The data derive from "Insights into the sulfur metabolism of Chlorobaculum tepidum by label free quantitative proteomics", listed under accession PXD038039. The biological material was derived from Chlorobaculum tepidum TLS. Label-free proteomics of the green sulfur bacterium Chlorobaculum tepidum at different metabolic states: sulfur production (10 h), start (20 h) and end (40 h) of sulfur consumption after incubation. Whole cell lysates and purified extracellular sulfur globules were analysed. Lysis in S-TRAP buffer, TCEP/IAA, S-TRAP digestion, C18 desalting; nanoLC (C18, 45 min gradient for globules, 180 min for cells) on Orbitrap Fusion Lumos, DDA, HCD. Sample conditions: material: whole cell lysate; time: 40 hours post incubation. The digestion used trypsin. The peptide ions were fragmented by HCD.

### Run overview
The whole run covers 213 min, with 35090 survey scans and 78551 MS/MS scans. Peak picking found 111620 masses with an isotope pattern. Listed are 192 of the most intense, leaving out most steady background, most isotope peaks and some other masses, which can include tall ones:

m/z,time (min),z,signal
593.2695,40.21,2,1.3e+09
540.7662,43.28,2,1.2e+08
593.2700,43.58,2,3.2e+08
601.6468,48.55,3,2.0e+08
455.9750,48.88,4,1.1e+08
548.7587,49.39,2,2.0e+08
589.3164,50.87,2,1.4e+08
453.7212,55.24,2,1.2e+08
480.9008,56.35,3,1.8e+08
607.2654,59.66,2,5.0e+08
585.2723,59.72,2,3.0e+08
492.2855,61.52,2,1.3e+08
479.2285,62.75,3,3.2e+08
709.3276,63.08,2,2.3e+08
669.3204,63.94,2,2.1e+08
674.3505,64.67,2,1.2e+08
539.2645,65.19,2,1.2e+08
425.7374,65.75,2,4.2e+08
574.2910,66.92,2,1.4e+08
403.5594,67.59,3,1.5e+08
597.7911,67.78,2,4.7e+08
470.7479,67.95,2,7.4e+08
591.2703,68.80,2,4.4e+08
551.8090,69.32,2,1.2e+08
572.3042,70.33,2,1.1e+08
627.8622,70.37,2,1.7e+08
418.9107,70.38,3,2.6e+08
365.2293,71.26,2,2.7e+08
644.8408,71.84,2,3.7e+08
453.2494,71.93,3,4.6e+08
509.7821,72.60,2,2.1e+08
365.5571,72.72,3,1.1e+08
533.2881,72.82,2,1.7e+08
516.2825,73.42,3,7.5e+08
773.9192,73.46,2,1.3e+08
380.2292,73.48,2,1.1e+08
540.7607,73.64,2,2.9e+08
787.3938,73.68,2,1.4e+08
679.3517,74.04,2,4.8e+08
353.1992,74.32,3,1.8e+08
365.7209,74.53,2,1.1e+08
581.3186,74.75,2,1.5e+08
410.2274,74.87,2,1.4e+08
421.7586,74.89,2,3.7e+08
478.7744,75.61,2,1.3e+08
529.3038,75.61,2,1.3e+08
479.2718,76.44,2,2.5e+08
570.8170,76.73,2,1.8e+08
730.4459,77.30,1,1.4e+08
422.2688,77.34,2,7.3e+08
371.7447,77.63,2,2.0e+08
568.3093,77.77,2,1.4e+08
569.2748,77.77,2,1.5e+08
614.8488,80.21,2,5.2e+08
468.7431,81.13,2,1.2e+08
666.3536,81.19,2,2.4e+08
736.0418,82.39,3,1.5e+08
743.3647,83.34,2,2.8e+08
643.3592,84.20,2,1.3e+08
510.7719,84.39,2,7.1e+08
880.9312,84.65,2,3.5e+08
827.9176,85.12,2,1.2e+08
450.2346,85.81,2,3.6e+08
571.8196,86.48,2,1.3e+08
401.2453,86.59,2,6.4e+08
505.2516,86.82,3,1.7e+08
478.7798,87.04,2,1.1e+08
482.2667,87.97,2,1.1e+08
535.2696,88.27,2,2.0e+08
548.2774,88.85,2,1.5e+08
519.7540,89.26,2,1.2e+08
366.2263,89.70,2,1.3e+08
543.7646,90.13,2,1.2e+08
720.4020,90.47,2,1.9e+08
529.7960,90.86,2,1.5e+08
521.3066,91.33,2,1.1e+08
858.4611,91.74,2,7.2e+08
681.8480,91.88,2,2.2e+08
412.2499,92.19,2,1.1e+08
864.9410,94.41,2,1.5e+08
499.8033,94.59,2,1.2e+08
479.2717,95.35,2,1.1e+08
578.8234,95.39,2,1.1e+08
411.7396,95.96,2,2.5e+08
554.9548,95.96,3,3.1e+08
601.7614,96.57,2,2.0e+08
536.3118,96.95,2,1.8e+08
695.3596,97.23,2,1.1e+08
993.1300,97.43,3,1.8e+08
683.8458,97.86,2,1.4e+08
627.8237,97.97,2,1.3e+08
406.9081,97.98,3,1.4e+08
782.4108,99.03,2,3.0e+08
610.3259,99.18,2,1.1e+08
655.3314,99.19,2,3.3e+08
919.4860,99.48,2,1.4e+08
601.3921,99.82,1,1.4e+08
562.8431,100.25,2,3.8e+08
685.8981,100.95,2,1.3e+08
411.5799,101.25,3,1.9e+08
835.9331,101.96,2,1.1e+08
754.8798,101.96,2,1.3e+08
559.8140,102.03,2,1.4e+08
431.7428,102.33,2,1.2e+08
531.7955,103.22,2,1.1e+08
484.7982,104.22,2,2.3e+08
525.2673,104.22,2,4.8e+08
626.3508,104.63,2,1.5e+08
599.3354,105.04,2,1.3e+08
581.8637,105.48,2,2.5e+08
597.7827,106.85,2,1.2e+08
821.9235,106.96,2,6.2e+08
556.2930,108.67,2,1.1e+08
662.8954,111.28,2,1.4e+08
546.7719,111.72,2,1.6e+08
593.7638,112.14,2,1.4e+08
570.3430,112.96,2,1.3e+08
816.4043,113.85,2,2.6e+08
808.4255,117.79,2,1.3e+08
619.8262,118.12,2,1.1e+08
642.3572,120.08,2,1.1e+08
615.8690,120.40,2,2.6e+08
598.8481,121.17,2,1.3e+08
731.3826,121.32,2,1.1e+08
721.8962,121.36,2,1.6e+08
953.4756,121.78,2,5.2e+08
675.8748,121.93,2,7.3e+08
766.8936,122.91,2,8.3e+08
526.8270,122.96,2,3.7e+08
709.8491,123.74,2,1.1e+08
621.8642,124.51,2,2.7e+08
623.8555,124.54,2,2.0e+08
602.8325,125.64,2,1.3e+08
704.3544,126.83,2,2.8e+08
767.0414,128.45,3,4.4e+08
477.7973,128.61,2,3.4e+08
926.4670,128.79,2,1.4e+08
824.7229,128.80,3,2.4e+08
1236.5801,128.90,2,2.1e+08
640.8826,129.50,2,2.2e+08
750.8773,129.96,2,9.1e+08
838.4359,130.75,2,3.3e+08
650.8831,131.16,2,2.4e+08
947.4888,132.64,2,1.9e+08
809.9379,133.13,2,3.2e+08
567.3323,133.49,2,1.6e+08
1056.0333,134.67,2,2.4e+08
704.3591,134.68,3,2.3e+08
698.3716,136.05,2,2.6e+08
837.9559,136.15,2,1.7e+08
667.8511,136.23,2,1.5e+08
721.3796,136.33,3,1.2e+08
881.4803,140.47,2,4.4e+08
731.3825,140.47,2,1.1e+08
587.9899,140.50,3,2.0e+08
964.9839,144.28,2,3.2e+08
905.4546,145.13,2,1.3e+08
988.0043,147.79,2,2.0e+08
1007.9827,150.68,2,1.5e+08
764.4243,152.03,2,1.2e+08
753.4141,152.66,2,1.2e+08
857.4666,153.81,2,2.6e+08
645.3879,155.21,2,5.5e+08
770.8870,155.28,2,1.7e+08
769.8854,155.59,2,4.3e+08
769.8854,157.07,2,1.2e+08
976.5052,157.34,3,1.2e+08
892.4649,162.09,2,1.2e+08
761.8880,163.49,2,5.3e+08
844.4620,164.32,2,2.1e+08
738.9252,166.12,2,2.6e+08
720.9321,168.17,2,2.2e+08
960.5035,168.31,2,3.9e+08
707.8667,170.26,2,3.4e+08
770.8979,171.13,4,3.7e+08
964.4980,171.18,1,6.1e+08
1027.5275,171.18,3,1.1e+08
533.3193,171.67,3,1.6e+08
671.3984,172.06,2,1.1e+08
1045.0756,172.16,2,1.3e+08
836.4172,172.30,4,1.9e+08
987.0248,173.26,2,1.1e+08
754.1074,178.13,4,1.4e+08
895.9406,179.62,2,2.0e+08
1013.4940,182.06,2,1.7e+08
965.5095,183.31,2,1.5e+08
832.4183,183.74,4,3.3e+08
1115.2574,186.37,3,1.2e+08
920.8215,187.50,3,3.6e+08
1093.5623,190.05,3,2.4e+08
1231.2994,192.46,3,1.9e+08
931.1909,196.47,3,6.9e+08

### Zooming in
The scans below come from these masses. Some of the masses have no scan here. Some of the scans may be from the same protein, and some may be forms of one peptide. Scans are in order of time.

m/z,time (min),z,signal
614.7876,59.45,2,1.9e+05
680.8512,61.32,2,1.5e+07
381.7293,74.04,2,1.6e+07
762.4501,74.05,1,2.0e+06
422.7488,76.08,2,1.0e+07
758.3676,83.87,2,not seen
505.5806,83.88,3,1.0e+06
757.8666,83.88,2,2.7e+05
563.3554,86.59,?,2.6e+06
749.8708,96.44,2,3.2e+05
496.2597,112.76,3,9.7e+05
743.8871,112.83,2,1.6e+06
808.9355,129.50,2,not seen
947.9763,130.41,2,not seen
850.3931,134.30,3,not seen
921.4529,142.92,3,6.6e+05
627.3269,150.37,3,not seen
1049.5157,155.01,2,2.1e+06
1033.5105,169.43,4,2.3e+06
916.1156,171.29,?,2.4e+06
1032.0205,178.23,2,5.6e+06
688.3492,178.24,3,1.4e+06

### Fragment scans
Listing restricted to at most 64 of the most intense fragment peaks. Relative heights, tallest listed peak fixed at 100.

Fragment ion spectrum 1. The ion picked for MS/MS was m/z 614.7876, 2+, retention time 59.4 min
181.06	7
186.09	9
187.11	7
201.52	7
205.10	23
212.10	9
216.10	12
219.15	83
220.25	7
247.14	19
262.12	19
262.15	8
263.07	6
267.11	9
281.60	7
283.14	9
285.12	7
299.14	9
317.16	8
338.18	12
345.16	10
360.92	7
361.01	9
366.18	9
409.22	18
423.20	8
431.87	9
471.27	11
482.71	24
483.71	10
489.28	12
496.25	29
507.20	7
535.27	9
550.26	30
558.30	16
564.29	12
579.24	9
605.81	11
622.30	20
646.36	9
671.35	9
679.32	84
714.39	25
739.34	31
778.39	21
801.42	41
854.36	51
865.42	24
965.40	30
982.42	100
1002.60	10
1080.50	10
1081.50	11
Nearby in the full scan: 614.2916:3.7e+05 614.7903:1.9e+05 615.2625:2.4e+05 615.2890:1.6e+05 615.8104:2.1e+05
Best match: FVQDNESFSR
Assignment confidence: 90%
Source protein: dTDP-4-dehydrorhamnose 3,5-epimerase (rfbC, Q8KFM0)
Peaks accounted for:
* 219.15 = a2
* 247.14 = b2
* 262.15 = y2
* 409.22 = y3
* 482.71 = y8-H2O 2+
* 496.25 = y4
* 739.34 = y6
* 854.36 = y7
* 965.40 = y8-NH3
* 982.42 = y8
* 1081.50 = y9
Likely interfering peptide: FGGTSVGSAAAM(+15.99)R, charge 2, m/z 614.29; its peaks: b2 205.10, b3 262.12, y5 535.27, y6 622.30, y7 679.32, y8 778.39, y9 865.42

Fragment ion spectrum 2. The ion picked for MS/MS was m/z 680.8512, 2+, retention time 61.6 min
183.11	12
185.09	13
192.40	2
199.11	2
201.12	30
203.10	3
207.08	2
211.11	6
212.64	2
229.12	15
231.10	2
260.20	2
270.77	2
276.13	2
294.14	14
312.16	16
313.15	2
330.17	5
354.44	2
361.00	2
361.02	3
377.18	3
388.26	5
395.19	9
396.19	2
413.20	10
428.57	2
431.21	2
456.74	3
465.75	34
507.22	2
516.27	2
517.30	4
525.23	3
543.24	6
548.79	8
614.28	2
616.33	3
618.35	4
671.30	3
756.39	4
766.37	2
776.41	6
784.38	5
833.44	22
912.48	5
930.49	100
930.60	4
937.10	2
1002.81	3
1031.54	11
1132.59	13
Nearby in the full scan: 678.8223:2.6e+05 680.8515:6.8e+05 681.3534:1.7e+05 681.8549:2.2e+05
Best match: EVTTPGGTTEAGLK
Assignment confidence: 99%
Source protein: Pyrroline-5-carboxylate reductase (proC, Q8KG91)
Peaks accounted for:
* 185.09 = internal TT-H2O
* 199.11 = internal TP
* 201.12 = a2
* 203.10 = internal TT
* 211.11 = b2-H2O
* 229.12 = b2
* 231.10 = internal TE
* 260.20 = y2
* 312.16 = b3-H2O
* 313.15 = internal TPGG
* 330.17 = b3
* 388.26 = y4
* 413.20 = b4-H2O
* 431.21 = b4
* 456.74 = y10-H2O 2+
* 465.75 = y10 2+
* 516.27 = y11 2+
* 517.30 = y5
* 543.24 = internal PGGTTE
* 616.33 = y13 2+
* 618.35 = y6
* 776.41 = y8
* 833.44 = y9
* 912.48 = y10-H2O
* 930.49 = y10
* 1031.54 = y11
* 1132.59 = y12

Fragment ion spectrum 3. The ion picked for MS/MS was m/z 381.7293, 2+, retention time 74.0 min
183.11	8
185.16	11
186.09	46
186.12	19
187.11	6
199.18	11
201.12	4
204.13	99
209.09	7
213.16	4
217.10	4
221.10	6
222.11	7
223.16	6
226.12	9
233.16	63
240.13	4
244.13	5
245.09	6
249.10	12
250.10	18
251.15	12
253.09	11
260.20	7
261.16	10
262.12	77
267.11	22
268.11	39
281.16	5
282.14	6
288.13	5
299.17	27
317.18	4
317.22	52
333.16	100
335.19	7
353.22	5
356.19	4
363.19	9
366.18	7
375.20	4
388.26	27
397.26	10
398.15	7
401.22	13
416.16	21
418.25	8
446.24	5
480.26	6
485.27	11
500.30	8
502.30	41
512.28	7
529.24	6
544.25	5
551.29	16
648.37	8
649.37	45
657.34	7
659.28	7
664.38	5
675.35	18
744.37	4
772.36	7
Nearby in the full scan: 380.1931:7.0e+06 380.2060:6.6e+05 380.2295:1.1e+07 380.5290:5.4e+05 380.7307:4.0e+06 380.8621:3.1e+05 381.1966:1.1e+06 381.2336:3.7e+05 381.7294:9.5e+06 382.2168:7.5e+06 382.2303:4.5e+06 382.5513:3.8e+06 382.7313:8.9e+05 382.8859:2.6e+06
Best match: IFNAIGK
Assignment confidence: 99%
Source protein: Pyrroline-5-carboxylate reductase (proC, Q8KG91)
Peaks accounted for:
* 186.12 = y2-H2O
* 187.11 = y2-NH3
* 204.13 = y2
* 233.16 = a2
* 261.16 = b2
* 299.17 = internal NAI
* 317.22 = y3
* 333.16 = internal FNA
* 356.19 = internal NAIG
* 375.20 = b3
* 388.26 = y4
* 418.25 = a4
* 446.24 = b4
* 485.27 = y5-NH3
* 502.30 = y5
* 649.37 = y6

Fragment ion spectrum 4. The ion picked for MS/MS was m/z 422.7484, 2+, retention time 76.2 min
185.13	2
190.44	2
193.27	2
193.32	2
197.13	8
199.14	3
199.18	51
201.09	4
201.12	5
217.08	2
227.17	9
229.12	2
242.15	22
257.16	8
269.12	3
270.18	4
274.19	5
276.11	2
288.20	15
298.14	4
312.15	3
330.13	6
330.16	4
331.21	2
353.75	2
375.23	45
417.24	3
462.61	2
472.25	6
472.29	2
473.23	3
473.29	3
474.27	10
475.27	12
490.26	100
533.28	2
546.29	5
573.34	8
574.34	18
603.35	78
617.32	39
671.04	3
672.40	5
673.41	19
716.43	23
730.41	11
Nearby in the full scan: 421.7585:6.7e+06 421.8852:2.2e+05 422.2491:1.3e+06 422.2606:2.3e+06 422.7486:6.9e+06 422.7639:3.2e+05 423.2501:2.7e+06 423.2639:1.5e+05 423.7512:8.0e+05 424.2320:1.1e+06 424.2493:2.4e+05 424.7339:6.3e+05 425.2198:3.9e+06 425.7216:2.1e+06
Best match: GALIDTVR
Assignment confidence: 99%
Source protein: Pyrroline-5-carboxylate reductase (proC, Q8KG91)
Peaks accounted for:
* 185.13 = internal AL
* 199.18 = internal LI-CO
* 201.12 = internal TV
* 217.08 = internal DT
* 227.17 = internal LI
* 229.12 = internal ID
* 242.15 = b3
* 257.16 = y2-NH3
* 274.19 = y2
* 312.15 = internal IDT-H2O
* 330.16 = internal IDT
* 375.23 = y3
* 472.25 = y4-H2O
* 473.23 = y4-NH3
* 490.26 = y4
* 603.35 = y5
* 716.43 = y6
Likely interfering peptide: GIVVAVER, charge 2, m/z 421.76; its peaks: b3 270.18, y4 474.27, y5 573.34, y6 672.40

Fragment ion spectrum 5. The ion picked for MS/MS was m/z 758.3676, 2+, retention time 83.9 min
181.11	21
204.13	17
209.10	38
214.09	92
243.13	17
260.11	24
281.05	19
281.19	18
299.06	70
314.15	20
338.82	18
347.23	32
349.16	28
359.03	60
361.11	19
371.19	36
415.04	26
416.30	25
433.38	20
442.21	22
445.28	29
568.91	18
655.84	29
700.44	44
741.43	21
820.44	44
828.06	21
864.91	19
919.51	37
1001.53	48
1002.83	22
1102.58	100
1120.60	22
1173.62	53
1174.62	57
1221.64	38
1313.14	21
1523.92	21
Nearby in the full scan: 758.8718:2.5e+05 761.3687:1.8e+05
Best match: GM(+15.99)HATADDLLVAER via the M+1 peak
Assignment confidence: 90%
Source protein: Pyrroline-5-carboxylate reductase (proC, Q8KG91)
Peaks accounted for:
* 655.84 = y12 2+
* 700.44 = y6
* 1001.53 = y9
* 1102.58 = y10
* 1173.62 = y11
* 1174.62 = y11 isotope

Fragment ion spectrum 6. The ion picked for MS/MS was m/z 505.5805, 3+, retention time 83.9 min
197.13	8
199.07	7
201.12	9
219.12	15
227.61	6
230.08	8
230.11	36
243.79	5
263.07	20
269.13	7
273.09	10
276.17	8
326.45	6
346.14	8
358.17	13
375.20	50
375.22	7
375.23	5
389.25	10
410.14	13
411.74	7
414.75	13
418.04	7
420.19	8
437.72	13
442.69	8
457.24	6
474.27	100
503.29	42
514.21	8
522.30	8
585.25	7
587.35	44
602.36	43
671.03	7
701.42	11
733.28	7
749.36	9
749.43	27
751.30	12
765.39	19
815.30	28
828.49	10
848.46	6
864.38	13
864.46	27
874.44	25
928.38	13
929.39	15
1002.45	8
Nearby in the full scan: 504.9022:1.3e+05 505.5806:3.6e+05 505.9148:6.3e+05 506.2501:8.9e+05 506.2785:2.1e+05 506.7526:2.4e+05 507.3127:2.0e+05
Best match: GM(+15.99)HATADDLLVAER
Assignment confidence: 90%
Source protein: Pyrroline-5-carboxylate reductase (proC, Q8KG91)
Peaks accounted for:
* 358.17 = y3-NH3
* 375.20 = y3
* 457.24 = y4-NH3
* 474.27 = y4
* 514.21 = b5
* 585.25 = b6
* 587.35 = y5
* 751.30 = b8-CH4SO
* 815.30 = b8
* 928.38 = b9
Likely interfering peptide: M(+15.99)DFVNITR, charge 2, m/z 506.25; its peaks: b2 263.07, y2 276.17, y3 389.25, b3 410.14, y4 503.29, y5 602.36, y6 749.43, y7 864.46

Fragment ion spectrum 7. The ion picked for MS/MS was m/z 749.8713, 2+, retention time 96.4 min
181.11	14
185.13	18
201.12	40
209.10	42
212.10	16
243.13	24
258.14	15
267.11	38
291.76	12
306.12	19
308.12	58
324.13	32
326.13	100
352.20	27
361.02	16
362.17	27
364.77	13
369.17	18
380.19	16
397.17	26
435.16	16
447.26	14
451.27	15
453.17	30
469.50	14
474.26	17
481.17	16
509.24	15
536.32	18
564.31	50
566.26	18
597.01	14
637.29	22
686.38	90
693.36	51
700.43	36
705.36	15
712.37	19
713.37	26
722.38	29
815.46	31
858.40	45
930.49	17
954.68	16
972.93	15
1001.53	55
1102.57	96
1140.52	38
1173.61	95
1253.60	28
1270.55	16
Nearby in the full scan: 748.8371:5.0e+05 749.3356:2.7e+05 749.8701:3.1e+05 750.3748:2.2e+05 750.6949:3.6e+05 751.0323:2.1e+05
Best match: GMHATADDLLVAER
Assignment confidence: 99%
Source protein: Pyrroline-5-carboxylate reductase (proC, Q8KG91)
Peaks accounted for:
* 308.12 = b3-H2O
* 326.13 = b3
* 369.17 = a4
* 397.17 = b4
* 474.26 = y4
* 700.43 = y6
* 815.46 = y7
* 930.49 = y8
* 1001.53 = y9
* 1102.57 = y10
* 1173.61 = y11
Likely interfering peptide: TLHVGEGGM(+15.99)VITDDKDIYDR, charge 3, m/z 750.69; its peaks: b3 352.20, b4 451.27, y9 1140.52, y10 1253.60

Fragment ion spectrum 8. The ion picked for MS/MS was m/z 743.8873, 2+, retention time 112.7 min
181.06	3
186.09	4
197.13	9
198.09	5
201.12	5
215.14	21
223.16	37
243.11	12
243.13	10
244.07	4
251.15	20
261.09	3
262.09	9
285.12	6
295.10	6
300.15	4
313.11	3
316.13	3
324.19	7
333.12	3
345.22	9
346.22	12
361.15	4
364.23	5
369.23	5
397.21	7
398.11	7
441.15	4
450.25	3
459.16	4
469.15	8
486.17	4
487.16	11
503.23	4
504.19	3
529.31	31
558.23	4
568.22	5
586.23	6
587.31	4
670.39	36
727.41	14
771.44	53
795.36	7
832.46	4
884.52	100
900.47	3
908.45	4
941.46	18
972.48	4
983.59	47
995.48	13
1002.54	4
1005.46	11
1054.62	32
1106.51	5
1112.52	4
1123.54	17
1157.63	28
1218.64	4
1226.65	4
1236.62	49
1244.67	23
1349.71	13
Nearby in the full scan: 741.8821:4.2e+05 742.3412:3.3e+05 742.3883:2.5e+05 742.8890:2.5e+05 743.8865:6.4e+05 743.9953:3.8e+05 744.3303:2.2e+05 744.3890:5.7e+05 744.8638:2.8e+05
Best match: HIIQSLGSEEFAR
Assignment confidence: 99%
Source protein: Peptidyl-tRNA hydrolase (pth, Q8KD05)
Peaks accounted for:
* 223.16 = a2
* 251.15 = b2
* 346.22 = b3-H2O
* 364.23 = b3
* 795.36 = y7
* 908.45 = y8
* 995.48 = y9
* 1106.51 = y10-NH3
* 1123.54 = y10
* 1236.62 = y11
* 1349.71 = y12

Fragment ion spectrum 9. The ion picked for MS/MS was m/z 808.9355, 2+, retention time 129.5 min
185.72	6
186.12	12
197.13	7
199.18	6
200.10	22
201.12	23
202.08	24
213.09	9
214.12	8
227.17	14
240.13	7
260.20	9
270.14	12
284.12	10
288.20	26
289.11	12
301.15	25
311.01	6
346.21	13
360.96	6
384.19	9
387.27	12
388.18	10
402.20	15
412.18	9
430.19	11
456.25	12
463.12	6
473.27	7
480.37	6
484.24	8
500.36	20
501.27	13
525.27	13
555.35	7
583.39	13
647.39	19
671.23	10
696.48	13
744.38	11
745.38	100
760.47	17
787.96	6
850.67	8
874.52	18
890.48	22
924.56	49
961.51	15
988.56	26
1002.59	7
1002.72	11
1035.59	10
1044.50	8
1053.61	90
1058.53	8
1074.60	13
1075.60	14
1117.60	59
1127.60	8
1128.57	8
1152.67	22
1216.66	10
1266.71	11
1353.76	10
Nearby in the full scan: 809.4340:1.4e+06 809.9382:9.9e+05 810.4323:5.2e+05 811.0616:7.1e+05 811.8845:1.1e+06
Best match: ETAQLLAAQTMLGAAK
Assignment confidence: 90%
Source protein: Pyrroline-5-carboxylate reductase (proC, Q8KG91)
Peaks accounted for:
* 201.12 = y2-NH3
* 213.09 = b2-H2O
* 284.12 = b3-H2O
* 346.21 = y4
* 412.18 = b4-H2O
* 430.19 = b4
* 525.27 = b5-H2O
* 890.48 = y9
* 961.51 = y10
* 1074.60 = y11
* 1075.60 = y11 isotope
Likely interfering peptide: LSSNVENNLM(+15.99)LVIR, charge 2, m/z 809.44; its peaks: y2 288.20, y3 387.27, b4 402.20, y4 500.36, b5 501.27, y5 647.39, y6 760.47, y7 874.52, y8 988.56, y9 1117.60

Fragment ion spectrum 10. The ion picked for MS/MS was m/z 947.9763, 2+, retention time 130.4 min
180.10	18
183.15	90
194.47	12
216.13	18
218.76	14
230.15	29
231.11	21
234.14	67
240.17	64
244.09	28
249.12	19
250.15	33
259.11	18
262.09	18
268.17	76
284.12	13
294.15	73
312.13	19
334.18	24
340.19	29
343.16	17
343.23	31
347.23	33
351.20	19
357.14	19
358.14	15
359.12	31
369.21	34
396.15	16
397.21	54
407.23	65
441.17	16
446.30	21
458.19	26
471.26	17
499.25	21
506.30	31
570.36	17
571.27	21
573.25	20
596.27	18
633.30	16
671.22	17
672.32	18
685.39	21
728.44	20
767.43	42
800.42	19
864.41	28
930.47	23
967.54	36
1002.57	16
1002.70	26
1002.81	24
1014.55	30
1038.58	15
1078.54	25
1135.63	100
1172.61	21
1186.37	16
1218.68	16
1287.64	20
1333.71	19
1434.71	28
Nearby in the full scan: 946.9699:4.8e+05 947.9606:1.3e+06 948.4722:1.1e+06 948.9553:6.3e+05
Best match: VGVGGENM(+15.99)PASLSSFVLSK
Assignment confidence: 90%
Source protein: Peptidyl-tRNA hydrolase (pth, Q8KD05)
Peaks accounted for:
* 216.13 = y2-H2O
* 234.14 = y2
* 244.09 = internal GGE
* 334.18 = internal SFV
* 343.16 = internal VGGE
* 347.23 = y3
* 358.14 = internal GGEN
* 369.21 = internal PASL
* 446.30 = y4
* 499.25 = b6
* 767.43 = y7
* 967.54 = y9
* 1038.58 = y10
* 1135.63 = y11
* 1218.68 = y12-CH4SO
Likely interfering peptide: GPIEFDSATIDDQVLM(+15.99)K, charge 2, m/z 947.96; its peaks: b3 268.17, y2 294.15, b4 397.21, y3 407.23, y4 506.30, y7 864.41, y9 1078.54

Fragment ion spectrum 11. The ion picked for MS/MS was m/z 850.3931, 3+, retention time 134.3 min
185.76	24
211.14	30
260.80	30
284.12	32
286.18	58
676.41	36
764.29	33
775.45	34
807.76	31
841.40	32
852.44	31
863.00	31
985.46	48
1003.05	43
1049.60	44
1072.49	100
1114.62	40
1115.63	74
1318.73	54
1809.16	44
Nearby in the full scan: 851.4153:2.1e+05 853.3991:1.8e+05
Best match: TAIIEESGM(+15.99)DAATAVSGSGPAYMFR via the M+1 peak
Assignment confidence: 60%
Source protein: Pyrroline-5-carboxylate reductase (proC, Q8KG91), if the peptide is right
Peaks accounted for:
* 286.18 = b3
* 841.40 = y7
* 985.46 = y9
* 1072.49 = y10

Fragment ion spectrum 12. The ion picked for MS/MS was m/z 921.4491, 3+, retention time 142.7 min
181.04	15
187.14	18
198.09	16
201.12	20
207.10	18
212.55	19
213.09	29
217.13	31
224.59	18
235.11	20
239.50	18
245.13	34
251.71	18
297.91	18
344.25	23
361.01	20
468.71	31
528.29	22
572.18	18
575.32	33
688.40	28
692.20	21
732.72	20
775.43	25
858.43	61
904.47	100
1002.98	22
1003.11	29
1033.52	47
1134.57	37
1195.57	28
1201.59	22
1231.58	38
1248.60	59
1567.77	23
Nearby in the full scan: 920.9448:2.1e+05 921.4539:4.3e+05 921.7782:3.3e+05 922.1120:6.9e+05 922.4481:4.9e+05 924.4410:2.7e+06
Best match: M(+15.99)PDALHSVSLQYGVNTEESIESLAR
Assignment confidence: 90%
Source protein: Pyrroline-5-carboxylate reductase (proC, Q8KG91)
Peaks accounted for:
* 201.12 = internal SL
* 213.09 = internal PD
* 468.71 = b9-H2O 2+
* 575.32 = y5
* 688.40 = y6
* 775.43 = y7
* 904.47 = y8
* 1033.52 = y9
* 1134.57 = y10
* 1195.57 = b11
* 1231.58 = y11-NH3
* 1248.60 = y11
* 1567.77 = y14

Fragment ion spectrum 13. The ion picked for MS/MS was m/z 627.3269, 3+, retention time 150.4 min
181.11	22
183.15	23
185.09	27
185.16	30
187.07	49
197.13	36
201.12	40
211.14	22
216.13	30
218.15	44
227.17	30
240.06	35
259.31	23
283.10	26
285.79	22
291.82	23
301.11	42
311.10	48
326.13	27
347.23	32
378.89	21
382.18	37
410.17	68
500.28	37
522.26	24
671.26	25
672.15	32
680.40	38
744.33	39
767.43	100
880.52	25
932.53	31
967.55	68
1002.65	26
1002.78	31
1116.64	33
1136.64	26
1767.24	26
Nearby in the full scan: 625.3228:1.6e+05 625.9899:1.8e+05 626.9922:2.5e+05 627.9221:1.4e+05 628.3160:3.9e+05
Best match: VGVGGENMPASLSSFVLSK via the M+1 peak
Assignment confidence: 90%
Source protein: Peptidyl-tRNA hydrolase (pth, Q8KD05)
Peaks accounted for:
* 216.13 = y2-H2O
* 283.10 = internal GEN-H2O
* 301.11 = internal GEN
* 347.23 = y3
* 680.40 = y6
* 744.33 = b8
* 767.43 = y7
* 880.52 = y8
* 967.55 = y9

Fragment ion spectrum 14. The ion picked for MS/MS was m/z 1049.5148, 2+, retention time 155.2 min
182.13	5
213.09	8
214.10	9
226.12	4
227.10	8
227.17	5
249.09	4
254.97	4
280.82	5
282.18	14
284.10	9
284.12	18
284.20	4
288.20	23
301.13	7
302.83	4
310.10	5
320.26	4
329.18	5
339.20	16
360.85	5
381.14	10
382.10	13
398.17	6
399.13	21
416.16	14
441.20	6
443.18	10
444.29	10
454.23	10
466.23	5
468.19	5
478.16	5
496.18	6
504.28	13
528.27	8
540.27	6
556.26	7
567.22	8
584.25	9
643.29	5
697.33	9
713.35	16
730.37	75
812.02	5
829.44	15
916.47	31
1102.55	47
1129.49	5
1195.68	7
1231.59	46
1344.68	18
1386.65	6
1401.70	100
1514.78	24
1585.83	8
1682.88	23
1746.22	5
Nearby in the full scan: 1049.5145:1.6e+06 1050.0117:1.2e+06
Best match: WNDPAIGIEWSVPESEIR
Assignment confidence: 99%
Source protein: dTDP-4-dehydrorhamnose 3,5-epimerase (rfbC, Q8KFM0)
Peaks accounted for:
* 213.09 = internal DP
* 227.10 = internal PE
* 282.18 = internal PAI
* 284.10 = b2-NH3
* 284.12 = internal DPA
* 284.20 = internal IGI
* 288.20 = y2
* 301.13 = b2
* 339.20 = internal PAIG
* 398.17 = internal NDPA
* 399.13 = b3-NH3
* 416.16 = b3
* 443.18 = internal PESE
* 496.18 = b4-NH3
* 504.28 = y4
* 556.26 = internal PESEI
* 567.22 = b5-NH3
* 584.25 = b5
* 697.33 = b6
* 713.35 = y6-NH3
* 730.37 = y6
* 829.44 = y7
* 916.47 = y8
* 1102.55 = y9
* 1231.59 = y10
* 1344.68 = y11
* 1401.70 = y12
* 1514.78 = y13
* 1585.83 = y14
* 1682.88 = y15

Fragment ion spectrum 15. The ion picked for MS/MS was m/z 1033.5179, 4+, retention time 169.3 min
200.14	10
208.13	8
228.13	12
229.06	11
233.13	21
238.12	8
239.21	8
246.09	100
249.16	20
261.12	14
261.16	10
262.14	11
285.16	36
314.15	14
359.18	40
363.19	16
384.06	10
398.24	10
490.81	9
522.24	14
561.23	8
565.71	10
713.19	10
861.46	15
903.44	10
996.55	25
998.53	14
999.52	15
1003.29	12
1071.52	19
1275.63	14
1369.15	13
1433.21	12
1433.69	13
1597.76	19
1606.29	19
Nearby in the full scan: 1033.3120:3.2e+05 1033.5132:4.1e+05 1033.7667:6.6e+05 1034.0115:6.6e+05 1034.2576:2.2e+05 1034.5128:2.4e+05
Best match: none found

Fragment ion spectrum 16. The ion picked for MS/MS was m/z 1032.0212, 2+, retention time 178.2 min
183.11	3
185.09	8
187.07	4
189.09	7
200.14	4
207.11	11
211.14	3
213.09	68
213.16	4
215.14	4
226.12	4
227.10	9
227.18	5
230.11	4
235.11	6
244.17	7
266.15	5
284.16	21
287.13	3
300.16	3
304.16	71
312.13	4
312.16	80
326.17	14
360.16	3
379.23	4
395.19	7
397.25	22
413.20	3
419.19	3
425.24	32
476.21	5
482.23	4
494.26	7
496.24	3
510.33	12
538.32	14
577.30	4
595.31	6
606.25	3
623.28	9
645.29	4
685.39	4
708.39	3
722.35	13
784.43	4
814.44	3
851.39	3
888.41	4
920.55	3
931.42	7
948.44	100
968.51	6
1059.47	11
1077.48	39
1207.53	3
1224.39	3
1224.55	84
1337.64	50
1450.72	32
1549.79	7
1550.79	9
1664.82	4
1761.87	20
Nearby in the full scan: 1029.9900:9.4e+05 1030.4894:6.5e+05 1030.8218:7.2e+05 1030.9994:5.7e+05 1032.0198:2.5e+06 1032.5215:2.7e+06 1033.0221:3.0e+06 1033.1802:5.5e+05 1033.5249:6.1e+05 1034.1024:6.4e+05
Best match: TSIPDVLLFEPEVFGDER
Assignment confidence: 99%
Source protein: dTDP-4-dehydrorhamnose 3,5-epimerase (rfbC, Q8KFM0)
Peaks accounted for:
* 185.09 = internal PD-CO
* 189.09 = b2
* 211.14 = internal IP
* 213.09 = internal PD
* 213.16 = internal VL
* 227.10 = internal EP
* 227.18 = internal LL
* 284.16 = b3-H2O
* 287.13 = y2-NH3
* 304.16 = y2
* 312.16 = internal PDV
* 326.17 = internal IPD
* 413.20 = internal SIPD
* 419.19 = y3
* 425.24 = internal IPDV
* 476.21 = y4
* 496.24 = b5-H2O
* 538.32 = internal PDVLL
* 595.31 = b6-H2O
* 606.25 = y5-NH3
* 623.28 = y5
* 645.29 = internal PEVFGD
* 685.39 = internal PDVLLF
* 708.39 = b7-H2O
* 722.35 = y6
* 851.39 = y7
* 931.42 = y8-NH3
* 948.44 = y8
* 1059.47 = y9-H2O
* 1077.48 = y9
* 1207.53 = y10-NH3
* 1224.55 = y10
* 1337.64 = y11
* 1450.72 = y12
* 1549.79 = y13
* 1550.79 = y13 isotope
* 1664.82 = y14
* 1761.87 = y15

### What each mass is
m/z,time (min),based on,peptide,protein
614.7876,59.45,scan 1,FVQDNESFSR,rfbC
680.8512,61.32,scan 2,EVTTPGGTTEAGLK,proC
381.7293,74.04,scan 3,IFNAIGK,proC
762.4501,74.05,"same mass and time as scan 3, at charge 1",IFNAIGK,proC
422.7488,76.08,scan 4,GALIDTVR,proC
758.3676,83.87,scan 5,GM(+15.99)HATADDLLVAER via the M+1 peak,proC
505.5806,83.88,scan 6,GM(+15.99)HATADDLLVAER,proC
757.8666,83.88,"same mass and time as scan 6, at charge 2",GM(+15.99)HATADDLLVAER,proC
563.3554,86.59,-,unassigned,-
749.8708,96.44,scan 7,GMHATADDLLVAER,proC
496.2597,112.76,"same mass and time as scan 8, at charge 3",HIIQSLGSEEFAR,pth
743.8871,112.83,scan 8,HIIQSLGSEEFAR,pth
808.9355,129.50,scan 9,ETAQLLAAQTMLGAAK,proC
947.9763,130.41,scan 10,VGVGGENM(+15.99)PASLSSFVLSK,pth
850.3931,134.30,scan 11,TAIIEESGM(+15.99)DAATAVSGSGPAYMFR via the M+1 peak (uncertain),"proC, if the peptide is right"
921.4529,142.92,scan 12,M(+15.99)PDALHSVSLQYGVNTEESIESLAR,proC
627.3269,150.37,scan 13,VGVGGENMPASLSSFVLSK via the M+1 peak,pth
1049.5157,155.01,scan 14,WNDPAIGIEWSVPESEIR,rfbC
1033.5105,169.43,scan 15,unassigned,-
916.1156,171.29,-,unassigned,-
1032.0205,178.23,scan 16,TSIPDVLLFEPEVFGDER,rfbC
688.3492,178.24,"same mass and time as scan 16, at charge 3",TSIPDVLLFEPEVFGDER,rfbC

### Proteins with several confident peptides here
- Scans 1, 14 and 16: 3 peptides of dTDP-4-dehydrorhamnose 3,5-epimerase (rfbC, Q8KFM0). These scans cover residues 6-23, 44-53 and 147-164 of its 185 residues.
- Scans 2, 3, 4, 5, 6, 7, 9 and 12: 6 peptides of Pyrroline-5-carboxylate reductase (proC, Q8KG91). These scans cover residues 36-60, 134-154, 196-211, 226-239 and 248-255 of its 266 residues. Scan 11 may belong here too.
- Scans 8, 10 and 13: 2 peptides of Peptidyl-tRNA hydrolase (pth, Q8KD05). These scans cover residues 114-126 and 129-147 of its 187 residues.